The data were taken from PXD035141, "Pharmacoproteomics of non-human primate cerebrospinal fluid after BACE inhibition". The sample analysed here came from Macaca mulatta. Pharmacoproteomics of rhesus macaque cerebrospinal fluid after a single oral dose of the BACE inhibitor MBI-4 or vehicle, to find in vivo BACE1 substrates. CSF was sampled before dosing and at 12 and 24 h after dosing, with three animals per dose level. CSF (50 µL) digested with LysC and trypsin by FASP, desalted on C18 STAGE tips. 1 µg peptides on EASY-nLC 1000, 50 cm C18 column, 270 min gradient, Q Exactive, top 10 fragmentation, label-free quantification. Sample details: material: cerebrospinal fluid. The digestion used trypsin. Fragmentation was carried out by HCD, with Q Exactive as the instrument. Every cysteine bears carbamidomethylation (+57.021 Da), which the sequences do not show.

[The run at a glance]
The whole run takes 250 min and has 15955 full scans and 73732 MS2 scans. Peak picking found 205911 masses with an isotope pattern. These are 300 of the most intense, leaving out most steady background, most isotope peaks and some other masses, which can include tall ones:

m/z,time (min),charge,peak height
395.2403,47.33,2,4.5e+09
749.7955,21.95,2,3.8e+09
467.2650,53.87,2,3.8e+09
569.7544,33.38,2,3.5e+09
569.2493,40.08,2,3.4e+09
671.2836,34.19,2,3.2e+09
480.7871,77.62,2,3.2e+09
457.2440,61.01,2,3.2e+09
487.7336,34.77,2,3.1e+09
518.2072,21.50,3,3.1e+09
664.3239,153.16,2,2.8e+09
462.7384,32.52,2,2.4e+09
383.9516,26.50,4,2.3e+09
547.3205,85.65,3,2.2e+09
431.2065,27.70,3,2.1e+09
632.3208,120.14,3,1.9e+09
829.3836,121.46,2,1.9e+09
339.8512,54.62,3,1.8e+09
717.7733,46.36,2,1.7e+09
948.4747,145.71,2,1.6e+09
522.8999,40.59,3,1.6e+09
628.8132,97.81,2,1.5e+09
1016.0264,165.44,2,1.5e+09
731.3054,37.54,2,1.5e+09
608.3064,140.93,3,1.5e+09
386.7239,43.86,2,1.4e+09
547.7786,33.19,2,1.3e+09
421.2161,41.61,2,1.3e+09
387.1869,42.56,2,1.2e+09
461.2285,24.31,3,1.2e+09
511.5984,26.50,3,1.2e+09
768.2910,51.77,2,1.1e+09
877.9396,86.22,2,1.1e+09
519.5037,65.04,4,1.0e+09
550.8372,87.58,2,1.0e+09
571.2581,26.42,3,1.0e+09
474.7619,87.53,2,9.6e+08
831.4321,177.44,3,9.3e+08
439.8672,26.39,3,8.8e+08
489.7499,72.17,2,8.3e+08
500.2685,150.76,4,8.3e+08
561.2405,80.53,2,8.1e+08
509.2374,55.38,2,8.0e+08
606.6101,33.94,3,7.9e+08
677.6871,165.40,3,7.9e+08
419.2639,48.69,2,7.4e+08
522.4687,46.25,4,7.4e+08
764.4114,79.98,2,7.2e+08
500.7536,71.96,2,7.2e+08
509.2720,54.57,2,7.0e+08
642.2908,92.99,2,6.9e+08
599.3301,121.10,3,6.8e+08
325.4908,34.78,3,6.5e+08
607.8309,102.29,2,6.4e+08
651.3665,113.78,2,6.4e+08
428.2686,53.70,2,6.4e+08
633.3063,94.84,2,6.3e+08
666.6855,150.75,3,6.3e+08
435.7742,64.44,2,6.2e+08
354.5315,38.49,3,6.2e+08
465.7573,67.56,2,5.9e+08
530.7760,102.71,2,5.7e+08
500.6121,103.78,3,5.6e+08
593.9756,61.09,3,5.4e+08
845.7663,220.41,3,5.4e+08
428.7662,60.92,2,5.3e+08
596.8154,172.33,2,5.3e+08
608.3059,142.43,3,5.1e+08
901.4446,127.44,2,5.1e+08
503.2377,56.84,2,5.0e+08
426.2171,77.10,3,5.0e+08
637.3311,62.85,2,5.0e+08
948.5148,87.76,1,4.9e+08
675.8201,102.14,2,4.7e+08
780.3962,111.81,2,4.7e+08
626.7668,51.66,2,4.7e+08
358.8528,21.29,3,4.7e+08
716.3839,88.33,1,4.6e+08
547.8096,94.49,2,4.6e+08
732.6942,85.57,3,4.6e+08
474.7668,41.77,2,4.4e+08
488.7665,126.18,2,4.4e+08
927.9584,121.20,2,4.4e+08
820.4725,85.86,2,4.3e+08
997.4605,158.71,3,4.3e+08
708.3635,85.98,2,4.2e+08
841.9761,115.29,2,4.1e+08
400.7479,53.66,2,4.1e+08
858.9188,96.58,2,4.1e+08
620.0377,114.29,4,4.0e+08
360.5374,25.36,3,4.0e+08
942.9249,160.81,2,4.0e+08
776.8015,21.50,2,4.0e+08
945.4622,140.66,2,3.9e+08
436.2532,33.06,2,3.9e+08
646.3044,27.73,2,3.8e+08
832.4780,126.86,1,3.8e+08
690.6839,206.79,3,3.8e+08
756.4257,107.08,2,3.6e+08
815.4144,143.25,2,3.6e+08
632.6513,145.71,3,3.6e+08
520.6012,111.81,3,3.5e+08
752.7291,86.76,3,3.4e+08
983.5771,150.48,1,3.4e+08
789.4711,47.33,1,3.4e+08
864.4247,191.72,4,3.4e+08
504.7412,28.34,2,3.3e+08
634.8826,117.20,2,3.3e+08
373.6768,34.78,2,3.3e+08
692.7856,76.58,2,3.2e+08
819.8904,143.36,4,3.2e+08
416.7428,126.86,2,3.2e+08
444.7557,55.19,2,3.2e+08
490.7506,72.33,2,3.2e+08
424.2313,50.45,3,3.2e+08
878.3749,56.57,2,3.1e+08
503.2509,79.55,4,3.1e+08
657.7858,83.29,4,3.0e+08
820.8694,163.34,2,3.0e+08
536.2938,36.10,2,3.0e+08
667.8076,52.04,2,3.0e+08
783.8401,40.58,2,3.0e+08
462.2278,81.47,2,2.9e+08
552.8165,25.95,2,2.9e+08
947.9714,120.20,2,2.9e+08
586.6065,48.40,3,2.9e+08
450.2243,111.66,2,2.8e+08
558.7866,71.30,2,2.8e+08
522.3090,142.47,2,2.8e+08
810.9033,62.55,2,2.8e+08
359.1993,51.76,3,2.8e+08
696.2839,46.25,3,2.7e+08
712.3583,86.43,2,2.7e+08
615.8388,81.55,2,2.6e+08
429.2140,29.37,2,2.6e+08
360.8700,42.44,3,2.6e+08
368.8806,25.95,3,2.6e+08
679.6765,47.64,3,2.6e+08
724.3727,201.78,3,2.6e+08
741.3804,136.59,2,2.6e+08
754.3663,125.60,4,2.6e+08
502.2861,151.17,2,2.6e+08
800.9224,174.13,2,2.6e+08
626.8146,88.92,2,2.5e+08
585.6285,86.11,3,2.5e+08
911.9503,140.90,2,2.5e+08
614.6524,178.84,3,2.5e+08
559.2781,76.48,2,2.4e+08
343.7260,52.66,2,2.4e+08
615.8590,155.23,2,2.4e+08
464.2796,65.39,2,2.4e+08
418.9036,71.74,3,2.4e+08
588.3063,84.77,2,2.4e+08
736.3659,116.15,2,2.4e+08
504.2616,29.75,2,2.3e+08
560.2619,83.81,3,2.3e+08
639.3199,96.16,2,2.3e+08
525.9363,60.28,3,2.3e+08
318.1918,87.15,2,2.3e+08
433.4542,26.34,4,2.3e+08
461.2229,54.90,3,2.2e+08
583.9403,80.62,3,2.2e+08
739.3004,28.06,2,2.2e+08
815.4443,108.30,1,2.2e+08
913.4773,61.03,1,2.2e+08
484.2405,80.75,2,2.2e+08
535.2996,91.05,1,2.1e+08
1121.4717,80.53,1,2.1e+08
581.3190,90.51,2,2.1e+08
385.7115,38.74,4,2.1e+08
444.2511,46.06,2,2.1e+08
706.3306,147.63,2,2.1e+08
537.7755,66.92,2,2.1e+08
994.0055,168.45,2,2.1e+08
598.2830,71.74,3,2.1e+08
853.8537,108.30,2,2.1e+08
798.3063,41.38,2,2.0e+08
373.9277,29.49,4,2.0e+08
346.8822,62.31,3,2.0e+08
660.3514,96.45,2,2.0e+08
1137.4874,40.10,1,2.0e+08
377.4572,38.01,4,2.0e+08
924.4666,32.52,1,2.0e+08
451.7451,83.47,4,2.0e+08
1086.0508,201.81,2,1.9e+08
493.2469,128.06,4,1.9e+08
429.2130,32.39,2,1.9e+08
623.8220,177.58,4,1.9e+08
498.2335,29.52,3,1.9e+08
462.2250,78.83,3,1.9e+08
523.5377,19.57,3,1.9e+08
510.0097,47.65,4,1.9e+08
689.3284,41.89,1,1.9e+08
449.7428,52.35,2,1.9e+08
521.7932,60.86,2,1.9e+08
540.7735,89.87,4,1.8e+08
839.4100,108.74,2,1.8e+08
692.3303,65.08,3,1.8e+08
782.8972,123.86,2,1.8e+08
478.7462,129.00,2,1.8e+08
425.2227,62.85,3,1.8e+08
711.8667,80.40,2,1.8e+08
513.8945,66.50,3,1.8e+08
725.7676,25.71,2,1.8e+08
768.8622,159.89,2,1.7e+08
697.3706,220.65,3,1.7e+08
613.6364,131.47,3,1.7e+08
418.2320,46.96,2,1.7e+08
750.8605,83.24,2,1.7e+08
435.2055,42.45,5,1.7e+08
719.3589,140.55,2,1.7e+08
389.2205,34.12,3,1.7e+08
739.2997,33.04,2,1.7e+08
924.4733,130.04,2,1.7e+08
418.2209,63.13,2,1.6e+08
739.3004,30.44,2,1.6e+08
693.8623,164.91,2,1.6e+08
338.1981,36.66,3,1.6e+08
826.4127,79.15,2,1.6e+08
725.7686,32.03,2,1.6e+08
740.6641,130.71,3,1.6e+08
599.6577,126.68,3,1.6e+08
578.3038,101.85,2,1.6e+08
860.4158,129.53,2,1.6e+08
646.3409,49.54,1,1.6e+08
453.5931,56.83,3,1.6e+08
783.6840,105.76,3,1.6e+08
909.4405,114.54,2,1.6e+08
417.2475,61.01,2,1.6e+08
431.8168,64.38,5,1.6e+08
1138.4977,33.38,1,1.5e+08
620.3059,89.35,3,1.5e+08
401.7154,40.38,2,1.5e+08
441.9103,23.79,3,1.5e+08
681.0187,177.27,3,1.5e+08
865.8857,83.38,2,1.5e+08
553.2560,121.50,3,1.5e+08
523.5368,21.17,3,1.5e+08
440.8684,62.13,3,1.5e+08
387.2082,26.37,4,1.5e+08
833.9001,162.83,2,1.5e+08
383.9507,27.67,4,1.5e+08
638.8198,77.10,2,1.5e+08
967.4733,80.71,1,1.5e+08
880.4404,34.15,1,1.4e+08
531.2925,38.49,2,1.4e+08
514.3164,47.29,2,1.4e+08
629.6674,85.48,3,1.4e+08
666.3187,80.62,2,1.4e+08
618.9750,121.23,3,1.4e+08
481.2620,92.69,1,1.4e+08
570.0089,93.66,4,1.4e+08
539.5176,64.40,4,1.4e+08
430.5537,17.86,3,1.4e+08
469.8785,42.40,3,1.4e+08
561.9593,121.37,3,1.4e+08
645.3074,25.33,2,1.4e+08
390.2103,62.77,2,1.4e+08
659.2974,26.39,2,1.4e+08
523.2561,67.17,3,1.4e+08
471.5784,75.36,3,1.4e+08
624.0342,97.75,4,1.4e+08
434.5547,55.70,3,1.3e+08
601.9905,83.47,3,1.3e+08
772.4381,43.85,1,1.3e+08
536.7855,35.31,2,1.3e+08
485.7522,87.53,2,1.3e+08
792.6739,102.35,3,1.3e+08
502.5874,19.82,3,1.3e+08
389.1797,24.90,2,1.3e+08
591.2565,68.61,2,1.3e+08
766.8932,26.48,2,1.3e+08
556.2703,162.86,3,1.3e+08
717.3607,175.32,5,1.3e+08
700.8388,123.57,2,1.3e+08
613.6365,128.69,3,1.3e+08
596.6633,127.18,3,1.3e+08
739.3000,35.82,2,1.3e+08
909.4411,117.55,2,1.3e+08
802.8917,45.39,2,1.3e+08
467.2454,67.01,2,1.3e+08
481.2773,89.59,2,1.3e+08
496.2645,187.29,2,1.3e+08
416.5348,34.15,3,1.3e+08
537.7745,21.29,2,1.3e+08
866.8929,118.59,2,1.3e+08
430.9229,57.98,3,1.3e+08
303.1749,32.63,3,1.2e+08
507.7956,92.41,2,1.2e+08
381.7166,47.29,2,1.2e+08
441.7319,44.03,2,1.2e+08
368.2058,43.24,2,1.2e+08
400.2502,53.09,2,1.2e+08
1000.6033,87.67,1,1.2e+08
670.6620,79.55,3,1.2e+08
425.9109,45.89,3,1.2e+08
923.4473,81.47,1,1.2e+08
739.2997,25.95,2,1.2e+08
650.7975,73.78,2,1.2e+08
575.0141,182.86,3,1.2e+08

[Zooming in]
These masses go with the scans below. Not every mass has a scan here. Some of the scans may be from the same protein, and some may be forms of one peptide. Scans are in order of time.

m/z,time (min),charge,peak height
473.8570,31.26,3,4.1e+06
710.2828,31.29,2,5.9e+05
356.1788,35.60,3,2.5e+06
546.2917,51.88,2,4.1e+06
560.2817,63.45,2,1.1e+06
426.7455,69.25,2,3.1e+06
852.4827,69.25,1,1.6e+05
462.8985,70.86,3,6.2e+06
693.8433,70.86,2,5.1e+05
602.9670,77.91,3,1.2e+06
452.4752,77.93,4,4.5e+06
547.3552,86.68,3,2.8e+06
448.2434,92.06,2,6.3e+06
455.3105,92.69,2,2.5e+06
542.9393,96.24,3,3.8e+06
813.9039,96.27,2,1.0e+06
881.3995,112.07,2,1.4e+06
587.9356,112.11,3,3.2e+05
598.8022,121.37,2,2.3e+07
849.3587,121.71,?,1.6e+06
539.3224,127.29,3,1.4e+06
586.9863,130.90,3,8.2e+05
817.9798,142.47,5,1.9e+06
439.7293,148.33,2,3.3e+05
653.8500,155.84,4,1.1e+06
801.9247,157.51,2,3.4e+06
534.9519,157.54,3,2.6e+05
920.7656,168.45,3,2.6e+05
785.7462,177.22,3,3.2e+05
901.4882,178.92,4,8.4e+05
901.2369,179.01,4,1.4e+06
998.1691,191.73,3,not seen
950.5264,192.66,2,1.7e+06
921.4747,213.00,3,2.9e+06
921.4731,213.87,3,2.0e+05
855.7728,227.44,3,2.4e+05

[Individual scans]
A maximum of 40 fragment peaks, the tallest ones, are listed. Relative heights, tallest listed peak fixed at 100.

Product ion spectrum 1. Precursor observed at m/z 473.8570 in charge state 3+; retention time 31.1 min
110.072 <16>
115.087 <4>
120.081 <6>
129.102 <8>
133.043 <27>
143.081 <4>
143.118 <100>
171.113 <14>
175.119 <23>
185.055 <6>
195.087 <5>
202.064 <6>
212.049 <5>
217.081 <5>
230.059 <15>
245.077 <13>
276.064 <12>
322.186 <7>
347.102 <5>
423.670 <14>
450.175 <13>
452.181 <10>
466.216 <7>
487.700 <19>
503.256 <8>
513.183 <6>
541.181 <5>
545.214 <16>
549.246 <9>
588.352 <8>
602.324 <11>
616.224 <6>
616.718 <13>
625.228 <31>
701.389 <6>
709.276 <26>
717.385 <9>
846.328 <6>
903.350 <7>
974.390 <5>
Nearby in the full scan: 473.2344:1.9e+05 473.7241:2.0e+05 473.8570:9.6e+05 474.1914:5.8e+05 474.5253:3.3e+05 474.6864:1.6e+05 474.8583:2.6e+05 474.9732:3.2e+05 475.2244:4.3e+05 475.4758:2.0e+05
Putative peptide: GICDAGHCVCDR (confident, 99%)
Assignments:
175.119 → y1
450.175 → y3
549.246 → y4
709.276 → y5
846.328 → y6
423.670 → y6^2+
903.350 → y7
452.181 → y7^2+
974.390 → y8
487.700 → y8^2+
545.214 → y9^2+
625.228 → y10^2+
171.113 → b2
217.081 → y3-17^2+
616.224 → y10-18^2+
616.718 → y10-17^2+
143.118 → a2
195.087 → int(GH)
276.064 → int(CD)
347.102 → int(CDA)
110.072 → H immonium
133.043 → C(cam) immonium

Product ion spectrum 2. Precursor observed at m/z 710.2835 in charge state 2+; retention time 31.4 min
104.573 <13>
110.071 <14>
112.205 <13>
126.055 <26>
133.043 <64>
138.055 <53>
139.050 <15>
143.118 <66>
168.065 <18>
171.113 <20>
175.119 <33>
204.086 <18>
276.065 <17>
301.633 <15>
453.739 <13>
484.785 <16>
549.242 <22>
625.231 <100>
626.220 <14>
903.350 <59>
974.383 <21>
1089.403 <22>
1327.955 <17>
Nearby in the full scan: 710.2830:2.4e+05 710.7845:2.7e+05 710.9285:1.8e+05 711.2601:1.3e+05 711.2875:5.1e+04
The same neutral mass as scan 1, in a different charge state and at about the same time. Recurring here: scan 1's b2, y1, y4, y7, y8 and y10^2+.
Putative peptide: GICDAGHCVCDR (confident, 99%)
Assignments:
175.119 → y1
549.242 → y4
903.350 → y7
974.383 → y8
1089.403 → y9
625.231 → y10^2+
171.113 → b2
143.118 → a2
276.065 → int(CD)
110.071 → H immonium
133.043 → C(cam) immonium

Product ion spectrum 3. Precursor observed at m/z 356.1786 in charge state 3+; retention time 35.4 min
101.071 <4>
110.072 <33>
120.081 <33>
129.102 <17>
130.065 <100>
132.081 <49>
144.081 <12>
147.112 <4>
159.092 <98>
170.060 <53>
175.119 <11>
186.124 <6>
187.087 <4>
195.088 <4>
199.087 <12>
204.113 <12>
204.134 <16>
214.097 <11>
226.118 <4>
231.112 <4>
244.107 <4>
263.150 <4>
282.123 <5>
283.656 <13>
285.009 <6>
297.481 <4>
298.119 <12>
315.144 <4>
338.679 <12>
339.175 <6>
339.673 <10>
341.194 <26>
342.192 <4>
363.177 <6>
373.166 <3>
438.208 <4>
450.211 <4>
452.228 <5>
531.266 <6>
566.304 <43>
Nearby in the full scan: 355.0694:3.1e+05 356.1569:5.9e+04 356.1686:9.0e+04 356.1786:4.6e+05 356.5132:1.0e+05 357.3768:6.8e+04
Putative peptide: WWQPQHGK (confident, 99%)
Assignments:
147.112 → y1
204.134 → y2
341.194 → y3
566.304 → y5
283.656 → y5^2+
373.166 → b2
129.102 → y1-18
186.124 → y2-18
452.228 → y4-17
339.175 → y6-17^2+
363.177 → int(PQH)
101.071 → Q immonium
110.072 → H immonium
159.092 → W immonium

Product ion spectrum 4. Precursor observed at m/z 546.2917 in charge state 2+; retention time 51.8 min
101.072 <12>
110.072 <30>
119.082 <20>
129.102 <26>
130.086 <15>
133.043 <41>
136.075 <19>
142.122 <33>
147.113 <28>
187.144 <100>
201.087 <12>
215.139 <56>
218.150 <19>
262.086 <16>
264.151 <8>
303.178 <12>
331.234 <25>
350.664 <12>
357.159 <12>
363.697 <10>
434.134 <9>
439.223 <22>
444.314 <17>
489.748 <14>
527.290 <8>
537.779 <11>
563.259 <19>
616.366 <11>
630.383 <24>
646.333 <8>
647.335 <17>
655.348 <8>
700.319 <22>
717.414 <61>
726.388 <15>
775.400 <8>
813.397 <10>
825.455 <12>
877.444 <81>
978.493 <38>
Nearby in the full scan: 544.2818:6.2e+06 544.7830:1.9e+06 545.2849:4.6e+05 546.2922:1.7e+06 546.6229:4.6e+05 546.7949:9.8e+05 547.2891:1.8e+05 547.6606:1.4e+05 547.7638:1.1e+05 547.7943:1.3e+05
Putative peptide: ITCSGEILAK (confident, 99%)
Assignments:
147.113 → y1
218.150 → y2
331.234 → y3
444.314 → y4
630.383 → y6
717.414 → y7
877.444 → y8
439.223 → y8^2+
978.493 → y9
489.748 → y9^2+
215.139 → b2
129.102 → y1-18
130.086 → y1-17
357.159 → b3-18
187.144 → a2
537.779 → prec-17^2+
262.086 → int(TC)
434.134 → int(CSGE)
133.043 → C(cam) immonium

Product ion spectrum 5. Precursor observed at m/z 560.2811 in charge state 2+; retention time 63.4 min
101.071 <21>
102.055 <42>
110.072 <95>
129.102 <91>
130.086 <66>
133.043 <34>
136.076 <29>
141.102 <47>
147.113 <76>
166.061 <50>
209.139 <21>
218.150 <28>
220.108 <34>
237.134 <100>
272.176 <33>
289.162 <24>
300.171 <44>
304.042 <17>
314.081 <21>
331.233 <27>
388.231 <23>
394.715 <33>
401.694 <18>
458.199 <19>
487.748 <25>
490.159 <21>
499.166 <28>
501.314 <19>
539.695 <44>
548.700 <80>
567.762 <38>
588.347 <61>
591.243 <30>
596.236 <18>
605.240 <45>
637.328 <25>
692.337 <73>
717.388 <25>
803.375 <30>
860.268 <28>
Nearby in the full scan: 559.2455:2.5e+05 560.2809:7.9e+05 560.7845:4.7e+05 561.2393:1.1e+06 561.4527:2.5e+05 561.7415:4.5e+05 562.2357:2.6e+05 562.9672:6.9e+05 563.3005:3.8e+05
Putative peptide: LWQPYNNGK (probable, 90%)
Assignments:
147.113 → y1
692.337 → y6
300.171 → b2
129.102 → y1-18
130.086 → y1-17
803.375 → y7-17
272.176 → a2
101.071 → Q immonium
136.076 → Y immonium

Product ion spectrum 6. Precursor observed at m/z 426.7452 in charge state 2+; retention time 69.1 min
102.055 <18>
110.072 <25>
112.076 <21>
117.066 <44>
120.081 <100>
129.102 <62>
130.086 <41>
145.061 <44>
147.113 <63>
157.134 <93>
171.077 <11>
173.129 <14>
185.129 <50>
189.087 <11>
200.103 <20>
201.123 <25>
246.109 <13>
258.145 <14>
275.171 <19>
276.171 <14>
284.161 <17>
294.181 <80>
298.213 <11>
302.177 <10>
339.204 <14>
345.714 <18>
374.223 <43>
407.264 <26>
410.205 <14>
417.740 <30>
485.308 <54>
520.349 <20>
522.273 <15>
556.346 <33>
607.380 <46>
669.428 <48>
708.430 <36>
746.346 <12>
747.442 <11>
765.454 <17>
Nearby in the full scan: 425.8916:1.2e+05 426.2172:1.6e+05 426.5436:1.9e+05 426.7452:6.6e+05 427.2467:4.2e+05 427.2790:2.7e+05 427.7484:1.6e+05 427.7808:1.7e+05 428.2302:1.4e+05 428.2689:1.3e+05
Putative peptide: SGTSLIFK (confident, 99%)
Assignments:
147.113 → y1
294.181 → y2
407.264 → y3
520.349 → y4
607.380 → y5
708.430 → y6
765.454 → y7
145.061 → b2
246.109 → b3
129.102 → y1-18
130.086 → y1-17
276.171 → y2-18
345.714 → y6-18^2+
747.442 → y7-18
374.223 → y7-18^2+
117.066 → a2
417.740 → prec-18^2+
171.077 → int(TS-18)
173.129 → int(SL-28)
189.087 → int(TS)
201.123 → int(SL)
120.081 → F immonium

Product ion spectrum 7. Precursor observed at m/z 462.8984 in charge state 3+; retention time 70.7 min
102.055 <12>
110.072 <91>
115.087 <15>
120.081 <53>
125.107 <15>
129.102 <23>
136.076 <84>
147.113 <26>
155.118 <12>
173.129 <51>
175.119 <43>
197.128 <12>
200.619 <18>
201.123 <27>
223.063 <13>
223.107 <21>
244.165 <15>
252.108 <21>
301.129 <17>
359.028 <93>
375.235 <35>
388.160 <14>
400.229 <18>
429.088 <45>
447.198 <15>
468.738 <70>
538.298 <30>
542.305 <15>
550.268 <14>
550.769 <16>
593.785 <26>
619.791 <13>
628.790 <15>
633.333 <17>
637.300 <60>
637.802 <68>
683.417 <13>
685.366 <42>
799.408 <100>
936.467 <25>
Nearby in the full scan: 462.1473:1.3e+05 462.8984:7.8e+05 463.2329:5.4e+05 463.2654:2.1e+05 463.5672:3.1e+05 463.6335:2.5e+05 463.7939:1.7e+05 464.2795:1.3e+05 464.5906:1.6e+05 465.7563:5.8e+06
Putative peptide: LSSYHNFYSIR (confident, 99%)
Assignments:
175.119 → y1
375.235 → y3
538.298 → y4
685.366 → y5
799.408 → y6
936.467 → y7
468.738 → y7^2+
550.268 → y8^2+
593.785 → y9^2+
637.300 → y10^2+
201.123 → b2
628.790 → y10-17^2+
173.129 → a2
252.108 → int(HN)
301.129 → int(YH)
388.160 → int(SYH)
110.072 → H immonium
120.081 → F immonium
136.076 → Y immonium
550.769 → y8^2+ 13C
637.802 → y10^2+ 13C

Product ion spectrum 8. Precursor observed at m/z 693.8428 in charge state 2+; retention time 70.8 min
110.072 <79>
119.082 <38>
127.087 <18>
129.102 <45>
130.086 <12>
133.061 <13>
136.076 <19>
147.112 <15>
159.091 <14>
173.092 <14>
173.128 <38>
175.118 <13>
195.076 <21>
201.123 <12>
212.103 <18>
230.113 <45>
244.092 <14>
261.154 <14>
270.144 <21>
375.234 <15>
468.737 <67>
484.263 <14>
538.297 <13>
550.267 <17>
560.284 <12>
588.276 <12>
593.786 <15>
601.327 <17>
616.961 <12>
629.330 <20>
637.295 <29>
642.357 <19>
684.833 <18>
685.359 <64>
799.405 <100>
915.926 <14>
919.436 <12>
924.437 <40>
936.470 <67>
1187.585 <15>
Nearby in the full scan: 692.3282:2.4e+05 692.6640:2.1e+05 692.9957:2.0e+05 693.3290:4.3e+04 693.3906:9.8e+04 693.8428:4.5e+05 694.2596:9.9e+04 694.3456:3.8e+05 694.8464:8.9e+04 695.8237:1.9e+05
Same neutral mass as scan 7, in a different charge state and at about the same time. Recurring here: that scan's y4, y5, y6, y7, y7^2+, y8^2+, y9^2+ and y10^2+.
Putative peptide: LSSYHNFYSIR (confident, 99%)
Assignments:
175.118 → y1
375.234 → y3
538.297 → y4
685.359 → y5
799.405 → y6
936.470 → y7
468.737 → y7^2+
550.267 → y8^2+
593.786 → y9^2+
637.295 → y10^2+
201.123 → b2
588.276 → b5
919.436 → y7-17
270.144 → b3-18
173.128 → a2
560.284 → a5
684.833 → prec-18^2+
110.072 → H immonium
136.076 → Y immonium

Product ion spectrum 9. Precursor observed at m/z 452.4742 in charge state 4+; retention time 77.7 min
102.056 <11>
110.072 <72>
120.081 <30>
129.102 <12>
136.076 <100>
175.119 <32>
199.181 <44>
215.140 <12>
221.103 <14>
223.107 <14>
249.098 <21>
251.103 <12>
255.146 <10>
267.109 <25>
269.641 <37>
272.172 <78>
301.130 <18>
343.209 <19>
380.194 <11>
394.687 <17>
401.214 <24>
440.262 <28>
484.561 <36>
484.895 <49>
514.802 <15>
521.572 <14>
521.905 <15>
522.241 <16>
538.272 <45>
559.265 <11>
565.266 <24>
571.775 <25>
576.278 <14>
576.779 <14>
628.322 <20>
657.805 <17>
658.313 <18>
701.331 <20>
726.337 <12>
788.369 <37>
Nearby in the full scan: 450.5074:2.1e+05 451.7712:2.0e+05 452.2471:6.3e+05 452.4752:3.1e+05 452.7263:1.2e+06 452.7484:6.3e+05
Putative peptide: LLEHYSYLSYHEPR (confident, 99%)
Assignments:
175.119 → y1
272.172 → y2
401.214 → y3
538.272 → y4
269.641 → y4^2+
701.331 → y5
788.369 → y6
394.687 → y6^2+
576.278 → y9^2+
657.805 → y10^2+
726.337 → y11^2+
484.561 → y11^3+
565.266 → y13^3+
255.146 → y2-17
199.181 → a2
223.107 → int(YS-28)
249.098 → int(EH-18)
251.103 → int(YS)
267.109 → int(EH)
301.130 → int(HY)
380.194 → int(LEH)
102.056 → E immonium
110.072 → H immonium
136.076 → Y immonium
484.895 → y11^3+ 13C
576.779 → y9^2+ 13C
658.313 → y10^2+ 13C

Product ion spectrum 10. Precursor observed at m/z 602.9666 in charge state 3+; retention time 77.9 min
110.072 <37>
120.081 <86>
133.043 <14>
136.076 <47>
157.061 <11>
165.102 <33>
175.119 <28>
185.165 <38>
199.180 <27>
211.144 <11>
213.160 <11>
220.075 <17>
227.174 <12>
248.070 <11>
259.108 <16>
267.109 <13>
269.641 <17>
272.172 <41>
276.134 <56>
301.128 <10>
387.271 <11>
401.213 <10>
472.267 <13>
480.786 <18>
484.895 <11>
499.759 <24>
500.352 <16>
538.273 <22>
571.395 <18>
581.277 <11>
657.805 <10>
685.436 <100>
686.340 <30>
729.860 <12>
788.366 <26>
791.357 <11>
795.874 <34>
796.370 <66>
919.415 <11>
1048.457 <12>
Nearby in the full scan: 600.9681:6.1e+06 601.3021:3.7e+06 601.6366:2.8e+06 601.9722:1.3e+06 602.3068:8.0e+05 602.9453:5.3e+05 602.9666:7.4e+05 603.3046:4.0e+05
The same neutral mass as scan 9, at another charge and at about the same time. Shared peaks include scan 9's y1, y2, y3, y4, y4^2+, y6 and y10^2+.
Putative peptide: LLEHYSYLSYHEPR (confident, 99%)
Assignments:
175.119 → y1
272.172 → y2
401.213 → y3
538.273 → y4
269.641 → y4^2+
788.366 → y6
657.805 → y10^2+
227.174 → b2
199.180 → a2
110.072 → H immonium
136.076 → Y immonium

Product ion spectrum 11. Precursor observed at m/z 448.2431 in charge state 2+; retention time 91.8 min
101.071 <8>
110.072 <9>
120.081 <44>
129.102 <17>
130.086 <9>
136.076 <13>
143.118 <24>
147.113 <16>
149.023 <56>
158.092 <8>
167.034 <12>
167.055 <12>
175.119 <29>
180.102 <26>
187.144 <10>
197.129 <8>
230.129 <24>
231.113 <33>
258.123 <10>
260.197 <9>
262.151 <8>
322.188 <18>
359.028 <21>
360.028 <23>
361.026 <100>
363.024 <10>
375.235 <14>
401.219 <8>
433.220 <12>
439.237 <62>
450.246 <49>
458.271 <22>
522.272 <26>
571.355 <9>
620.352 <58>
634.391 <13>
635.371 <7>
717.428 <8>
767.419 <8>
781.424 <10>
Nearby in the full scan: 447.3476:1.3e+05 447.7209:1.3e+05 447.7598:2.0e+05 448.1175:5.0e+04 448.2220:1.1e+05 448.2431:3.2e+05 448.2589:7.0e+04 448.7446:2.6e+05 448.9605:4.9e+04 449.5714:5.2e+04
Putative peptide: QFGIQFR (confident, 99%)
Assignments:
175.119 → y1
322.188 → y2
450.246 → y3
620.352 → y5
767.419 → y6
158.092 → y1-17
433.220 → y3-17
258.123 → b2-18
101.071 → a1
439.237 → prec-18^2+
120.081 → F immonium

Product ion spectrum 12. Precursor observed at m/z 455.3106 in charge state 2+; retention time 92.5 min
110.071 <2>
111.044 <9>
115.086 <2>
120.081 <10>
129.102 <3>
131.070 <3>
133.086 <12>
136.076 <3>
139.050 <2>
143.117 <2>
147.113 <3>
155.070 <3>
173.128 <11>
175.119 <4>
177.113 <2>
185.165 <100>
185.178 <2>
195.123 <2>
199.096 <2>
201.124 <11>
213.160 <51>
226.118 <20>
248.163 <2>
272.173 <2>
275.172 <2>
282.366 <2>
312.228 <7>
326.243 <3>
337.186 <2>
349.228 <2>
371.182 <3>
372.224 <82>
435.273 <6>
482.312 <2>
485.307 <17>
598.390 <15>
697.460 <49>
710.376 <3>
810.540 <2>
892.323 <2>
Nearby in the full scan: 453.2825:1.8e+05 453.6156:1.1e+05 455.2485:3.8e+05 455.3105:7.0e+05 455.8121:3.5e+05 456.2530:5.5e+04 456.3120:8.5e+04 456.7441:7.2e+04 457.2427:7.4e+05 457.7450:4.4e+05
Putative peptide: VIVLLPQK (confident, 99%)
Assignments:
147.113 → y1
275.172 → y2
372.224 → y3
485.307 → y4
598.390 → y5
697.460 → y6
810.540 → y7
213.160 → b2
312.228 → b3
129.102 → y1-18
185.165 → a2
226.118 → int(PQ)
326.243 → int(IVL)

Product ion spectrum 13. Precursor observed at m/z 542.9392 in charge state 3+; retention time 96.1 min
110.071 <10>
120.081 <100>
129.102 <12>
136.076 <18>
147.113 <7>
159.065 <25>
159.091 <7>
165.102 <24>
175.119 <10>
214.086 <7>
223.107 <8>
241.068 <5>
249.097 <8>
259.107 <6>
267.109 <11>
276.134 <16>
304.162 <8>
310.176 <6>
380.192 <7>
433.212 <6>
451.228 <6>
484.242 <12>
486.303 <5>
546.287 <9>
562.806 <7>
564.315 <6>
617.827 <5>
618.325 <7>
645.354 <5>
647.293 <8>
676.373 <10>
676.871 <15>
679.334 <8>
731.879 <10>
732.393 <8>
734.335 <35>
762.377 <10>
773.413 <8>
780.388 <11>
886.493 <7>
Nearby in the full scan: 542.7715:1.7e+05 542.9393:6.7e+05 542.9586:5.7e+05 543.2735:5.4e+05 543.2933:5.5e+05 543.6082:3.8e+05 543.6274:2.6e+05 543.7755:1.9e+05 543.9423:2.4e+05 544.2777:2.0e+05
Putative peptide: EHIALDTLSYSSYK (confident, 99%)
Assignments:
147.113 → y1
310.176 → y2
484.242 → y4
647.293 → y5
734.335 → y6
267.109 → b2
380.192 → b3
451.228 → b4
564.315 → b5
679.334 → b6
780.388 → b7
129.102 → y1-18
249.097 → b2-18
433.212 → b4-18
762.377 → b7-18
110.071 → H immonium
136.076 → Y immonium
Likely co-fragmented peptide: FQVQTHLQVIEER [z=3] - y1 175.119, b2 276.134, y2 304.162, y4 546.287, y5 645.354, y6 773.413, y7 886.493

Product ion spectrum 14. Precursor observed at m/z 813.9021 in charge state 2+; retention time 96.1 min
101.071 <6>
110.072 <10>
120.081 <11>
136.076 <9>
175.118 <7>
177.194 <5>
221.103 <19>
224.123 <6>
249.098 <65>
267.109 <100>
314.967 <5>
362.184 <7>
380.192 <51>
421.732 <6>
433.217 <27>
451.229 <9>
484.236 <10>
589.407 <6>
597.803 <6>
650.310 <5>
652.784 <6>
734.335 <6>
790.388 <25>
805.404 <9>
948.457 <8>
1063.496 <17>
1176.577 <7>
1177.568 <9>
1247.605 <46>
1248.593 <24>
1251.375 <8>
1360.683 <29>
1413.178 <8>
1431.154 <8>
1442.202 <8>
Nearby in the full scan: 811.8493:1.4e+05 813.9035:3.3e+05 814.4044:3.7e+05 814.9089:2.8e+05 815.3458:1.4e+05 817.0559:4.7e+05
The same neutral mass as scan 13, in a different charge state and at about the same time. The peaks in common include scan 13's b2, b3, b4, y4 and y6.
Putative peptide: EHIALDTLSYSSYK (confident, 99%)
Assignments:
484.236 → y4
734.335 → y6
948.457 → y8
1063.496 → y9
1176.577 → y10
1247.605 → y11
1360.683 → y12
267.109 → b2
380.192 → b3
451.229 → b4
249.098 → b2-18
362.184 → b3-18
433.217 → b4-18
650.310 → b12-18^2+
805.404 → prec-17^2+
110.072 → H immonium
136.076 → Y immonium

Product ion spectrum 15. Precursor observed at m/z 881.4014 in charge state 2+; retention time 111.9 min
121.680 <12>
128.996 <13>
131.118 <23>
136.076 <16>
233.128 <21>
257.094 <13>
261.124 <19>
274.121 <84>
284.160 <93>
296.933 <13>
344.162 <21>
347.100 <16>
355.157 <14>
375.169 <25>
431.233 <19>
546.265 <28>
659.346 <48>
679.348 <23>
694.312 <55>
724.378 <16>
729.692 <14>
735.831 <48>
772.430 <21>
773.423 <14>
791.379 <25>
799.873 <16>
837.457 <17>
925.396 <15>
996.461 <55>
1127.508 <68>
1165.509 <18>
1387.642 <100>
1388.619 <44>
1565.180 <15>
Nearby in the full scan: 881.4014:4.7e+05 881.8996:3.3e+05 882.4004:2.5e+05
Putative peptide: LCTPYMDTTGYGNLR (probable, 90%)
Assignments:
679.348 → y6
996.461 → y9
1127.508 → y10
1387.642 → y12
694.312 → y12^2+
274.121 → b2
375.169 → b3
735.831 → y13-18^2+
233.128 → int(PY-28)
261.124 → int(PY)
136.076 → Y immonium

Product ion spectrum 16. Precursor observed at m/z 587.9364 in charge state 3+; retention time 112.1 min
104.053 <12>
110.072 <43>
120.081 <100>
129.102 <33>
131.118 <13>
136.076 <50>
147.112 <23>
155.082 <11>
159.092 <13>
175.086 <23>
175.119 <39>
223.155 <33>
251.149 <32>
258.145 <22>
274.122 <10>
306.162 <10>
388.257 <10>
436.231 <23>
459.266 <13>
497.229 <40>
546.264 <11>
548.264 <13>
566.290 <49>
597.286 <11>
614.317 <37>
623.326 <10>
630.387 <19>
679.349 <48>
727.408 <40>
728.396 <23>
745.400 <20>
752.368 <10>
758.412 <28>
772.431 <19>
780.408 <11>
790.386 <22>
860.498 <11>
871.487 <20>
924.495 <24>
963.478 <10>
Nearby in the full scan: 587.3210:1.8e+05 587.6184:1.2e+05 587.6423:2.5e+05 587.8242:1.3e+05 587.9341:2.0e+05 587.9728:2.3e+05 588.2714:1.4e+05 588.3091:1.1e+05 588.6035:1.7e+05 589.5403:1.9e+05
Putative peptide: LCTPYMDTTGYGNLR (probable, 90%)
Assignments:
175.119 → y1
459.266 → y4
679.349 → y6
780.408 → y7
274.122 → b2
104.053 → M immonium
136.076 → Y immonium

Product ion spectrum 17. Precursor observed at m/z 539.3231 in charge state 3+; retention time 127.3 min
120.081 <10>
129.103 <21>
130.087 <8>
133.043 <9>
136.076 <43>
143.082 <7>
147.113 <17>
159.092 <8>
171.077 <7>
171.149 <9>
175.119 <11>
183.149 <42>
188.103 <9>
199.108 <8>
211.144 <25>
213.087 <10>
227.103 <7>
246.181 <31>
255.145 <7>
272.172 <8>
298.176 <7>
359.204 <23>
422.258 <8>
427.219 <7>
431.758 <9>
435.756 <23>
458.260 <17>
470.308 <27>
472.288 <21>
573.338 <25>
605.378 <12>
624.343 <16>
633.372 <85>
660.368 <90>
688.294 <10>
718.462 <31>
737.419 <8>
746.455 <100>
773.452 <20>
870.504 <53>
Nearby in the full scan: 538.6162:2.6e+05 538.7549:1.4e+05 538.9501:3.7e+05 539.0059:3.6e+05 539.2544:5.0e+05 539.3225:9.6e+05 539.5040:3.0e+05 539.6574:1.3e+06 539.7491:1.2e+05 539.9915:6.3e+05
Putative peptide: RITVYLPLSTISPR (confident, 99%)
Assignments:
175.119 → y1
272.172 → y2
359.204 → y3
472.288 → y4
573.338 → y5
660.368 → y6
773.452 → y7
870.504 → y8
435.756 → y8^2+
470.308 → b4
633.372 → b5
746.455 → b6
422.258 → b7^2+
255.145 → y2-17
605.378 → a5
718.462 → a6
183.149 → int(LP-28)
211.144 → int(LP)
298.176 → int(PLS)
136.076 → Y immonium

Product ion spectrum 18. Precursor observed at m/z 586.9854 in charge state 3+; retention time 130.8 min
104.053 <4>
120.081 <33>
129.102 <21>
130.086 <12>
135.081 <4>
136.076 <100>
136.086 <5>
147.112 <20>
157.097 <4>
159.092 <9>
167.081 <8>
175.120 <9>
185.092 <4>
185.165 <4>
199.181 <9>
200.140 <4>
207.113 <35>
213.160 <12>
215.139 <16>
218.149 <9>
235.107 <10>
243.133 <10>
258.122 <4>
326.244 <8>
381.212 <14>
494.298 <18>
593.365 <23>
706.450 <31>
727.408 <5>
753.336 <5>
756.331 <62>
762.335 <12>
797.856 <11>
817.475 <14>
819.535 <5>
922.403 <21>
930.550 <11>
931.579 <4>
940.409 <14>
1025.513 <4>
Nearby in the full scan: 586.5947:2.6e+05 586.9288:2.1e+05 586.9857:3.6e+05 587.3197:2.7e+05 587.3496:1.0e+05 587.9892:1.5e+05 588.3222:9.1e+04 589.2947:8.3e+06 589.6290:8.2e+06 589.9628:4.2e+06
Putative peptide: RFSYSDPSIIVLYAK (confident, 99%)
Assignments:
147.112 → y1
218.149 → y2
381.212 → y3
494.298 → y4
593.365 → y5
706.450 → y6
819.535 → y7
756.331 → b6
940.409 → b8
129.102 → y1-18
130.086 → y1-17
200.140 → y2-18
922.403 → b8-18
157.097 → int(PS-28)
167.081 → int(PS-18)
185.092 → int(PS)
185.165 → int(IV-28)
207.113 → int(FS-28)
213.160 → int(IV)
235.107 → int(FS)
326.244 → int(IIV)
120.081 → F immonium
136.076 → Y immonium

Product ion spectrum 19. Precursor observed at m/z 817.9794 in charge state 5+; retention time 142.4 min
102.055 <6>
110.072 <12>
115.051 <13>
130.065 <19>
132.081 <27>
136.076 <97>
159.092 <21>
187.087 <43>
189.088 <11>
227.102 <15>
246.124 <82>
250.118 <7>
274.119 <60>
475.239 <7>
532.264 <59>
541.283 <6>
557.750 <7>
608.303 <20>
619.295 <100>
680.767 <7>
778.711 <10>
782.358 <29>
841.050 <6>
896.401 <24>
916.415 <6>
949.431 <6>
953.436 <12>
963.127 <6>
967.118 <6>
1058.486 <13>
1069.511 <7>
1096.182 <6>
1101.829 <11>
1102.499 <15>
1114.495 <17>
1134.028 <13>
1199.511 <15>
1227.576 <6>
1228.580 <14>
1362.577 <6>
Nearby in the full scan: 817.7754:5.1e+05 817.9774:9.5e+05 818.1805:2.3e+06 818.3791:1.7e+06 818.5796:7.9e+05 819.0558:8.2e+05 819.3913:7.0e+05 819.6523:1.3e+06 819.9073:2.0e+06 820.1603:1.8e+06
Putative peptide: SWSLLHTECLPEICAGPHLPHSTVYSSENYSGWNR selected as M+1 (probable, 90%)
Assignments:
475.239 → y3
532.264 → y4
619.295 → y5
782.358 → y6
896.401 → y7
1199.511 → y10
1362.577 → y11
953.436 → y25^3+
274.119 → b2
1114.495 → b9
557.750 → b9^2+
1227.576 → b10
1101.829 → b29^3+
1058.486 → y18-18^2+
246.124 → a2
189.088 → int(ST)
227.102 → int(PE)
102.055 → E immonium
110.072 → H immonium
136.076 → Y immonium
159.092 → W immonium
1228.580 → b10 13C

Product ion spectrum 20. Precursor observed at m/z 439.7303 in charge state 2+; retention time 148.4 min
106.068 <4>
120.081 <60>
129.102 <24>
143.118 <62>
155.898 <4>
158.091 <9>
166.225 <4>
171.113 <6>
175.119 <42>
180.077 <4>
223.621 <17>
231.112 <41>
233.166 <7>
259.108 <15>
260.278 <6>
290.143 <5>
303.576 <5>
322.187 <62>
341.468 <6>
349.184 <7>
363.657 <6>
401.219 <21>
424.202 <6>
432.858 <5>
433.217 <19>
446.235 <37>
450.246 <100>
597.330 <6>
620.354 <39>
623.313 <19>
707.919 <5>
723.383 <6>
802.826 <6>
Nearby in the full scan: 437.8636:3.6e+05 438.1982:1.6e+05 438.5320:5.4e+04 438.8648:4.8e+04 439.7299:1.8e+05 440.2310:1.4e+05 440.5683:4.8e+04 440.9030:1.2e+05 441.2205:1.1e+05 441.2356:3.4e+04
Compared with scan 11, this peptide measures about 17.03 Da lighter. Shared peaks include that scan's y1, y2, y3 and y5.
Putative peptide: (pyro)-QFGIQFR (probable, 95%)
Assignments:
175.119 → y1
322.187 → y2
450.246 → y3
620.354 → y5
259.108 → b2
158.091 → y1-17
433.217 → y3-17
231.112 → a2
143.118 → int(GI-28)
171.113 → int(GI)
120.081 → F immonium

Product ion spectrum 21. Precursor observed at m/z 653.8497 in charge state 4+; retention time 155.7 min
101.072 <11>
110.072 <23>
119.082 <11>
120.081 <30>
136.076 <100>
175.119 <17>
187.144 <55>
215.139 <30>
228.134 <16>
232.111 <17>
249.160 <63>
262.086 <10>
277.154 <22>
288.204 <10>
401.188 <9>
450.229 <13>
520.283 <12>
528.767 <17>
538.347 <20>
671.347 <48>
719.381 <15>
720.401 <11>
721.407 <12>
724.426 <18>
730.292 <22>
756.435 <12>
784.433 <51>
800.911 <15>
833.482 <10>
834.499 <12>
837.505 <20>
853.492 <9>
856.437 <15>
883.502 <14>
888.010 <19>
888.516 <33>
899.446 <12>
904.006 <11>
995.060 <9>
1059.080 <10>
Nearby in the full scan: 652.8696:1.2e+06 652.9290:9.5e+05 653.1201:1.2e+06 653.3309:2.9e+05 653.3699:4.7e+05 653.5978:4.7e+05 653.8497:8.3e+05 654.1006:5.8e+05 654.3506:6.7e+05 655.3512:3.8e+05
Putative peptide: TRNEGLIVQYSNDNGILWHLLR selected as M+1 (probable, 90%)
Assignments:
175.119 → y1
288.204 → y2
538.347 → y4
724.426 → y5
837.505 → y6
719.381 → y12^2+
800.911 → y13^2+
671.347 → b6
784.433 → b7
883.502 → b8
856.437 → y14-17^2+
756.435 → a7
228.134 → int(VQ)
101.072 → Q immonium
110.072 → H immonium
136.076 → Y immonium

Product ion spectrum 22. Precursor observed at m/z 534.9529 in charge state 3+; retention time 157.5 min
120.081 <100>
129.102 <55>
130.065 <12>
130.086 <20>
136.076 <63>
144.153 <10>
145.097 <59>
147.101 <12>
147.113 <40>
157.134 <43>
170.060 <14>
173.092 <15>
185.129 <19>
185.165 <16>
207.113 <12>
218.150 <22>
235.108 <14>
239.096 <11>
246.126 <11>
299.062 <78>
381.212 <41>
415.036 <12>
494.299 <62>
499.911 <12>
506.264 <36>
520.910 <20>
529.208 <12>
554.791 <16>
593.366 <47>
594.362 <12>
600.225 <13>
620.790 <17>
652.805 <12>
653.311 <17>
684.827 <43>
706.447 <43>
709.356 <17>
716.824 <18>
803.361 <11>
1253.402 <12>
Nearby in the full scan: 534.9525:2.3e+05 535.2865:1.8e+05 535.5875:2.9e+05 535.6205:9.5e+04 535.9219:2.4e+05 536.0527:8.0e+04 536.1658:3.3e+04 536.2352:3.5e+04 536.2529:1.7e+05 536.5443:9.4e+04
Compared with scan 18, this peptide measures about 156.10 Da lighter. The peaks in common include that scan's y1, y2, y3, y4, y5 and y6. Moved by the same mass: scan 18's b6 to 600.225 (b5 here).
Putative peptide: FSYSDPSIIVLYAK (confident, 99%)
Assignments:
147.113 → y1
218.150 → y2
381.212 → y3
494.299 → y4
593.366 → y5
706.447 → y6
235.108 → b2
600.225 → b5
129.102 → y1-18
130.086 → y1-17
207.113 → a2
120.081 → F immonium
136.076 → Y immonium

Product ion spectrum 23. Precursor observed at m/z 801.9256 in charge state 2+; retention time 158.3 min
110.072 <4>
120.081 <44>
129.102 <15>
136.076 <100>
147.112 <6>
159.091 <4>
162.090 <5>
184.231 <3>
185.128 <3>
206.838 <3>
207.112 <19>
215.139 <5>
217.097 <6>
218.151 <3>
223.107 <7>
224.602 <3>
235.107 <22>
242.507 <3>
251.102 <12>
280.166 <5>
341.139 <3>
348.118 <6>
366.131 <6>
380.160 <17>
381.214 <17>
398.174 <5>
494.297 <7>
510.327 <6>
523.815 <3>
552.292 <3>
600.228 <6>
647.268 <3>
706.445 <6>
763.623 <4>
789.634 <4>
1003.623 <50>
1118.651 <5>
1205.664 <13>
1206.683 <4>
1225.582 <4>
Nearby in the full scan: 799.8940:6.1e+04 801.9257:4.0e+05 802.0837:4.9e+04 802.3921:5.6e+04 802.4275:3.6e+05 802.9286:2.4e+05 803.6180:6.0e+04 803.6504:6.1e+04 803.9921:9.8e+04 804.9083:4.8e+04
Same neutral mass as scan 22, in a different charge state. The peaks in common include scan 22's b2, b5, y1, y2, y3, y4 and y6.
Putative peptide: FSYSDPSIIVLYAK (confident, 99%)
Assignments:
147.112 → y1
218.151 → y2
381.214 → y3
494.297 → y4
706.445 → y6
1003.623 → y9
1118.651 → y10
1205.664 → y11
235.107 → b2
398.174 → b3
600.228 → b5
129.102 → y1-18
217.097 → b2-18
380.160 → b3-18
207.112 → a2
223.107 → int(SY-28)
251.102 → int(SY)
348.118 → int(YSD-18)
366.131 → int(YSD)
510.327 → int(PSIIV)
120.081 → F immonium
136.076 → Y immonium

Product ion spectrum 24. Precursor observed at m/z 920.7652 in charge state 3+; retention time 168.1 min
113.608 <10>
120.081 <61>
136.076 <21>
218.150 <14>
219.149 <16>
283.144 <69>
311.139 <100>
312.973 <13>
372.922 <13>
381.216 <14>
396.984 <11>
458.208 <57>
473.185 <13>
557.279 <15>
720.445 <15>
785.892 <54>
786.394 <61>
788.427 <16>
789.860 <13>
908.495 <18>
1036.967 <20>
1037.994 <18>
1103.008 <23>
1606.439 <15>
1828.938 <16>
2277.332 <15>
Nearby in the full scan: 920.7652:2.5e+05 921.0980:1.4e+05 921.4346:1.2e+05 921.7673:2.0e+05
Putative peptide: FYFVMGGICDPGNSHENDIILYAK (probable, 90%)
Assignments:
218.150 → y2
381.216 → y3
785.892 → y14^2+
311.139 → b2
458.208 → b3
557.279 → b4
283.144 → a2
120.081 → F immonium
136.076 → Y immonium
786.394 → y14^2+ 13C

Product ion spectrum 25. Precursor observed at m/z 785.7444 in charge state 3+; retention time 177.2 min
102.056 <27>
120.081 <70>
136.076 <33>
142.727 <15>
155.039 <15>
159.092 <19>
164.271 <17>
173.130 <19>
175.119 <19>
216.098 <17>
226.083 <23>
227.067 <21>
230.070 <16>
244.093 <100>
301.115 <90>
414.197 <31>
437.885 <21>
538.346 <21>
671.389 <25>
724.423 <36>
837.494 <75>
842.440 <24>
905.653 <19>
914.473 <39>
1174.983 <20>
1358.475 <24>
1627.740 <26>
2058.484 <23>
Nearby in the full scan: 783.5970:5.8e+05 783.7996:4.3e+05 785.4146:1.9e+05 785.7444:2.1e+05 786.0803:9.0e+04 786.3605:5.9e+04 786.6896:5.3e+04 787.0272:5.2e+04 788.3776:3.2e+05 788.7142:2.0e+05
Putative peptide: NEGLIVQYSNDNGILWHLLR selected as M+1 (probable, 85%)
Assignments:
175.119 → y1
538.346 → y4
724.423 → y5
837.494 → y6
914.473 → y15^2+
244.093 → b2
301.115 → b3
414.197 → b4
226.083 → b2-18
227.067 → b2-17
216.098 → a2
102.056 → E immonium
136.076 → Y immonium
159.092 → W immonium

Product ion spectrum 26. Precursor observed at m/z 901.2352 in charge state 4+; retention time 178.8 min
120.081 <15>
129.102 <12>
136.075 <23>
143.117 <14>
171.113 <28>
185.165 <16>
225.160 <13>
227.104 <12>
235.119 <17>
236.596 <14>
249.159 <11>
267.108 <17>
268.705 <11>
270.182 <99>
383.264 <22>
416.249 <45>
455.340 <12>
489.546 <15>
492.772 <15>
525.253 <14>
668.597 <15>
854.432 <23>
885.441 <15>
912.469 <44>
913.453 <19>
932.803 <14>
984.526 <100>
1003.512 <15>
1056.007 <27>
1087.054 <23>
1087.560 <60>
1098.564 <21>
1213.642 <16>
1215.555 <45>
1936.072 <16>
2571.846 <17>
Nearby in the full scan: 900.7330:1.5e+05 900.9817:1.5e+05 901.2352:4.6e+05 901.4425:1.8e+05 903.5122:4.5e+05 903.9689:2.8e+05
Putative peptide: EHIALDTLSYSSYKVPSLVSVVINPELQTPATK selected as M+2 (possible, 60%)
Assignments:
416.249 → y4
984.526 → y9
492.772 → y9^2+
1098.564 → y10
267.108 → b2
854.432 → b15^2+
129.102 → y1-18
1087.054 → b20-18^2+
1087.560 → b20-17^2+
136.075 → Y immonium

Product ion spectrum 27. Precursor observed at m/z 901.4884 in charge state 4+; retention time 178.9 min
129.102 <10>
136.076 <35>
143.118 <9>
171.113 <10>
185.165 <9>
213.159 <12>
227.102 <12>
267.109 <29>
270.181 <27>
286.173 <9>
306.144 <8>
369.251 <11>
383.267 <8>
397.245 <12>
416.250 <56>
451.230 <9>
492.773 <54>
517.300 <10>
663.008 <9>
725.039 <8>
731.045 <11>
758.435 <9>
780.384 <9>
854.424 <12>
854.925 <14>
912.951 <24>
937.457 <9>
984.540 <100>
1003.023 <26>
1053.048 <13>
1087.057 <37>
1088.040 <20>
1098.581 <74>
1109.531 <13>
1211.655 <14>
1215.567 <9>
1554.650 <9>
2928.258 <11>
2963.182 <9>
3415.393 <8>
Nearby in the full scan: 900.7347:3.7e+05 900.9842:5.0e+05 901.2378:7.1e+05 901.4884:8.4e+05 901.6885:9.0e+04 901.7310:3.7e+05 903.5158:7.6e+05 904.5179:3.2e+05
Putative peptide: EHIALDTLSYSSYKVPSLVSVVINPELQTPATK selected as M+3 (probable, 90%)
Assignments:
416.250 → y4
517.300 → y5
758.435 → y7
984.540 → y9
492.773 → y9^2+
1098.581 → y10
1211.655 → y11
267.109 → b2
451.230 → b4
780.384 → b7
854.424 → b15^2+
1003.023 → b18^2+
731.045 → b20^3+
129.102 → y1-18
937.457 → b17-18^2+
1087.057 → b20-18^2+
185.165 → int(LV-28)
213.159 → int(LV)
227.102 → int(PE)
397.245 → int(VPSL)
136.076 → Y immonium
854.925 → b15^2+ 13C

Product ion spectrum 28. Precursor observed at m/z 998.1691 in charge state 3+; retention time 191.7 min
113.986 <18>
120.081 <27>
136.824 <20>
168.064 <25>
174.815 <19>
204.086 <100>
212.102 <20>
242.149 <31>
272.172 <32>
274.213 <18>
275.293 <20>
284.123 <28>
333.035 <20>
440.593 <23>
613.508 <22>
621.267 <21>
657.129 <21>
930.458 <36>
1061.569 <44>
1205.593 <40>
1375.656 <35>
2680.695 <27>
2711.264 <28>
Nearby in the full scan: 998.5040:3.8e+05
Putative peptide: IQGGQVDIDCLSMDTALIFTENIGKPR selected as M+1 (possible, 60%)
Assignments:
272.172 → y2
1061.569 → y9
1375.656 → y25^2+
242.149 → b2
120.081 → F immonium

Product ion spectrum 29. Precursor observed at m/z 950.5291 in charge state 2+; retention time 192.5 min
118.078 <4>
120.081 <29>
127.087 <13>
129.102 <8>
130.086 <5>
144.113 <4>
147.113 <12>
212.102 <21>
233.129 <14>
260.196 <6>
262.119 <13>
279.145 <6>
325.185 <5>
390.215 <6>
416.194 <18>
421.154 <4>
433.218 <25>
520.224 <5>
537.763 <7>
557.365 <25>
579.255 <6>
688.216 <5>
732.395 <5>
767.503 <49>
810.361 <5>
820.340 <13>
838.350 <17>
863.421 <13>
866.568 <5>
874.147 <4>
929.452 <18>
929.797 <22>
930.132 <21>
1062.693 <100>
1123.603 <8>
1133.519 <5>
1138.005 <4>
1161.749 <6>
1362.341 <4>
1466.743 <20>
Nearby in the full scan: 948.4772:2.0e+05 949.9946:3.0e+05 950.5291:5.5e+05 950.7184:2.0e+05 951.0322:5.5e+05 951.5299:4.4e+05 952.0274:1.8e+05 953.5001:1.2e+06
Putative peptide: GFGGPYCVPVVPLPSILK (probable, 90%)
Assignments:
147.113 → y1
260.196 → y2
557.365 → y5
767.503 → y7
866.568 → y8
1062.693 → y10
1161.749 → y11
262.119 → b3
416.194 → b5
579.255 → b6
838.350 → b8
129.102 → y1-18
130.086 → y1-17
820.340 → b8-18
810.361 → a8
212.102 → int(GGP)
421.154 → int(PYC)
520.224 → int(PYCV)
120.081 → F immonium

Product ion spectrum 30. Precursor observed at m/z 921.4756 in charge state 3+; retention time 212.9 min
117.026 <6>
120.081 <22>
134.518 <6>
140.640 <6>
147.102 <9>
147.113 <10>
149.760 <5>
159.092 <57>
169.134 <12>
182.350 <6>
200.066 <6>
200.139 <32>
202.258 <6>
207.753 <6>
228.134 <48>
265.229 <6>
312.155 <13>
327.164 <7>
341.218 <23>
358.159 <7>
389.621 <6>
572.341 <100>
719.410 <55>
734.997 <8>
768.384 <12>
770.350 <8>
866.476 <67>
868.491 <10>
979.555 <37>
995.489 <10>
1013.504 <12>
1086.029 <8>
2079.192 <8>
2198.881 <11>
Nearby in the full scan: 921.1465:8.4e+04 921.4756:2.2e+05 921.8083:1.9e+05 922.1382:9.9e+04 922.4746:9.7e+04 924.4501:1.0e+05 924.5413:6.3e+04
Putative peptide: QVILEDSLDPVDTGNWLFFPGATVK selected as M+1 (probable, 90%)
Assignments:
147.113 → y1
572.341 → y6
719.410 → y7
866.476 → y8
979.555 → y9
228.134 → b2
341.218 → b3
1013.504 → b9
768.384 → b7-17
200.139 → a2
312.155 → int(DPV)
327.164 → int(PGAT)
358.159 → int(LED)
120.081 → F immonium
159.092 → W immonium

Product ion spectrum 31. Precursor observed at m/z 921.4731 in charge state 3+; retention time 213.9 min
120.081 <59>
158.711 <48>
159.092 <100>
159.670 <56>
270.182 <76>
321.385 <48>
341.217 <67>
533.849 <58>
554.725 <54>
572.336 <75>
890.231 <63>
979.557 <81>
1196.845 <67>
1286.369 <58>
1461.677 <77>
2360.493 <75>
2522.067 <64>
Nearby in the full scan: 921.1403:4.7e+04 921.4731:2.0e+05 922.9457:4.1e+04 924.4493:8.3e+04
Putative peptide: QVILEDSLDPVDTGNWLFFPGATVK selected as M+1 (possible, 55%)
Assignments:
572.336 → y6
979.557 → y9
341.217 → b3
120.081 → F immonium
159.092 → W immonium

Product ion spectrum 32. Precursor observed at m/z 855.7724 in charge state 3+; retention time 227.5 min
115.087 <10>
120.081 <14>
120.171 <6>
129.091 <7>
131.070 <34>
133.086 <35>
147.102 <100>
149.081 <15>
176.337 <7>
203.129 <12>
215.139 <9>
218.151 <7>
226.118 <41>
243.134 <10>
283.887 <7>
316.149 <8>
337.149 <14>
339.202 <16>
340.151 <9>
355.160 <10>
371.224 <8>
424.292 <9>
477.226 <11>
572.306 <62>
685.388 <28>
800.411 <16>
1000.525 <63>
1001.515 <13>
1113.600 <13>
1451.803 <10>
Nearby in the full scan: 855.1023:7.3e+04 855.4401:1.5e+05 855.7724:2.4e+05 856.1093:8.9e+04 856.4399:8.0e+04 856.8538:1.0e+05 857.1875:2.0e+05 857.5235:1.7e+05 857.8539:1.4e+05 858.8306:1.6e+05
Putative peptide: ELDFMSFLEPQIISIDLPQEAK selected as M+2 (probable, 90%)
Assignments:
218.151 → y2
572.306 → y5
685.388 → y6
800.411 → y7
1000.525 → y9
1113.600 → y10
1451.803 → y13
243.134 → b2
340.151 → b3-18
215.139 → a2
316.149 → int(SID)
337.149 → int(EPQ-18)
339.202 → int(PQI)
355.160 → int(EPQ)
120.081 → F immonium

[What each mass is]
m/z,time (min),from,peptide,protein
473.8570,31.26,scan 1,GICDAGHCVCDR,RELN
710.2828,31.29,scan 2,GICDAGHCVCDR,RELN
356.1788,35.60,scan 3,WWQPQHGK,RELN
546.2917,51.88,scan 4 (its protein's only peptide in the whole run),ITCSGEILAK,IGLV3-22 (rests on one peptide)
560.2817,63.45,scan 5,LWQPYNNGK,RELN
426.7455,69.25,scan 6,SGTSLIFK,RELN
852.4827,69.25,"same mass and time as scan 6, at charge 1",SGTSLIFK,RELN
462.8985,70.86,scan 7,LSSYHNFYSIR,RELN
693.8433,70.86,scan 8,LSSYHNFYSIR,RELN
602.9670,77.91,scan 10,LLEHYSYLSYHEPR,RELN
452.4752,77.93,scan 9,LLEHYSYLSYHEPR,RELN
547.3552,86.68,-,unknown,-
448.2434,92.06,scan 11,QFGIQFR,RELN
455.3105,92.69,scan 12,VIVLLPQK,RELN
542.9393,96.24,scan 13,EHIALDTLSYSSYK,RELN
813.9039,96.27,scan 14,EHIALDTLSYSSYK,RELN
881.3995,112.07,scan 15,LCTPYMDTTGYGNLR,RELN
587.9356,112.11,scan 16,LCTPYMDTTGYGNLR,RELN
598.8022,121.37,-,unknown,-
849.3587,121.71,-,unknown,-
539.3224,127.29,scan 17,RITVYLPLSTISPR,RELN
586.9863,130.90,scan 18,RFSYSDPSIIVLYAK,RELN
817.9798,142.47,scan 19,SWSLLHTECLPEICAGPHLPHSTVYSSENYSGWNR selected as M+1,RELN
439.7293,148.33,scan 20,(pyro)-QFGIQFR,RELN
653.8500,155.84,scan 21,TRNEGLIVQYSNDNGILWHLLR selected as M+1,RELN
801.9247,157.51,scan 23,FSYSDPSIIVLYAK,RELN
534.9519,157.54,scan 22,FSYSDPSIIVLYAK,RELN
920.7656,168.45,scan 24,FYFVMGGICDPGNSHENDIILYAK,RELN
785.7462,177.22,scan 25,NEGLIVQYSNDNGILWHLLR selected as M+1,RELN
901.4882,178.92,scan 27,EHIALDTLSYSSYKVPSLVSVVINPELQTPATK selected as M+3,RELN
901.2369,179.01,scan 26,EHIALDTLSYSSYKVPSLVSVVINPELQTPATK selected as M+2 (uncertain),"RELN, if the peptide is right"
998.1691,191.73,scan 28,IQGGQVDIDCLSMDTALIFTENIGKPR selected as M+1 (uncertain),"RELN, if the peptide is right"
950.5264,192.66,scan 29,GFGGPYCVPVVPLPSILK,RELN
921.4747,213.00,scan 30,QVILEDSLDPVDTGNWLFFPGATVK selected as M+1,RELN
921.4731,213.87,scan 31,QVILEDSLDPVDTGNWLFFPGATVK selected as M+1 (uncertain),"RELN, if the peptide is right"
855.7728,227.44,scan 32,ELDFMSFLEPQIISIDLPQEAK selected as M+2,RELN

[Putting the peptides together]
- Scans 1, 2, 3, 5, 6, 7, 8, 9, 10, 11, 12, 13, 14, 15, 16, 17, 18, 19, 20, 21, 22, 23, 24, 25, 27, 29, 30 and 32: 21 peptides of Reelin (RELN, A0A1D5RDB7). These scans cover residues 274-288, 357-381, 461-499, 505-537, 600-634, 720-730, 809-822, 834-840, 994-1001, 1526-1569, 1577-1584, 1727-1740, 1776-1805, 1835-1842 and 1926-1934 of its 3460 residues. Scans 26, 28 and 31 may belong here too.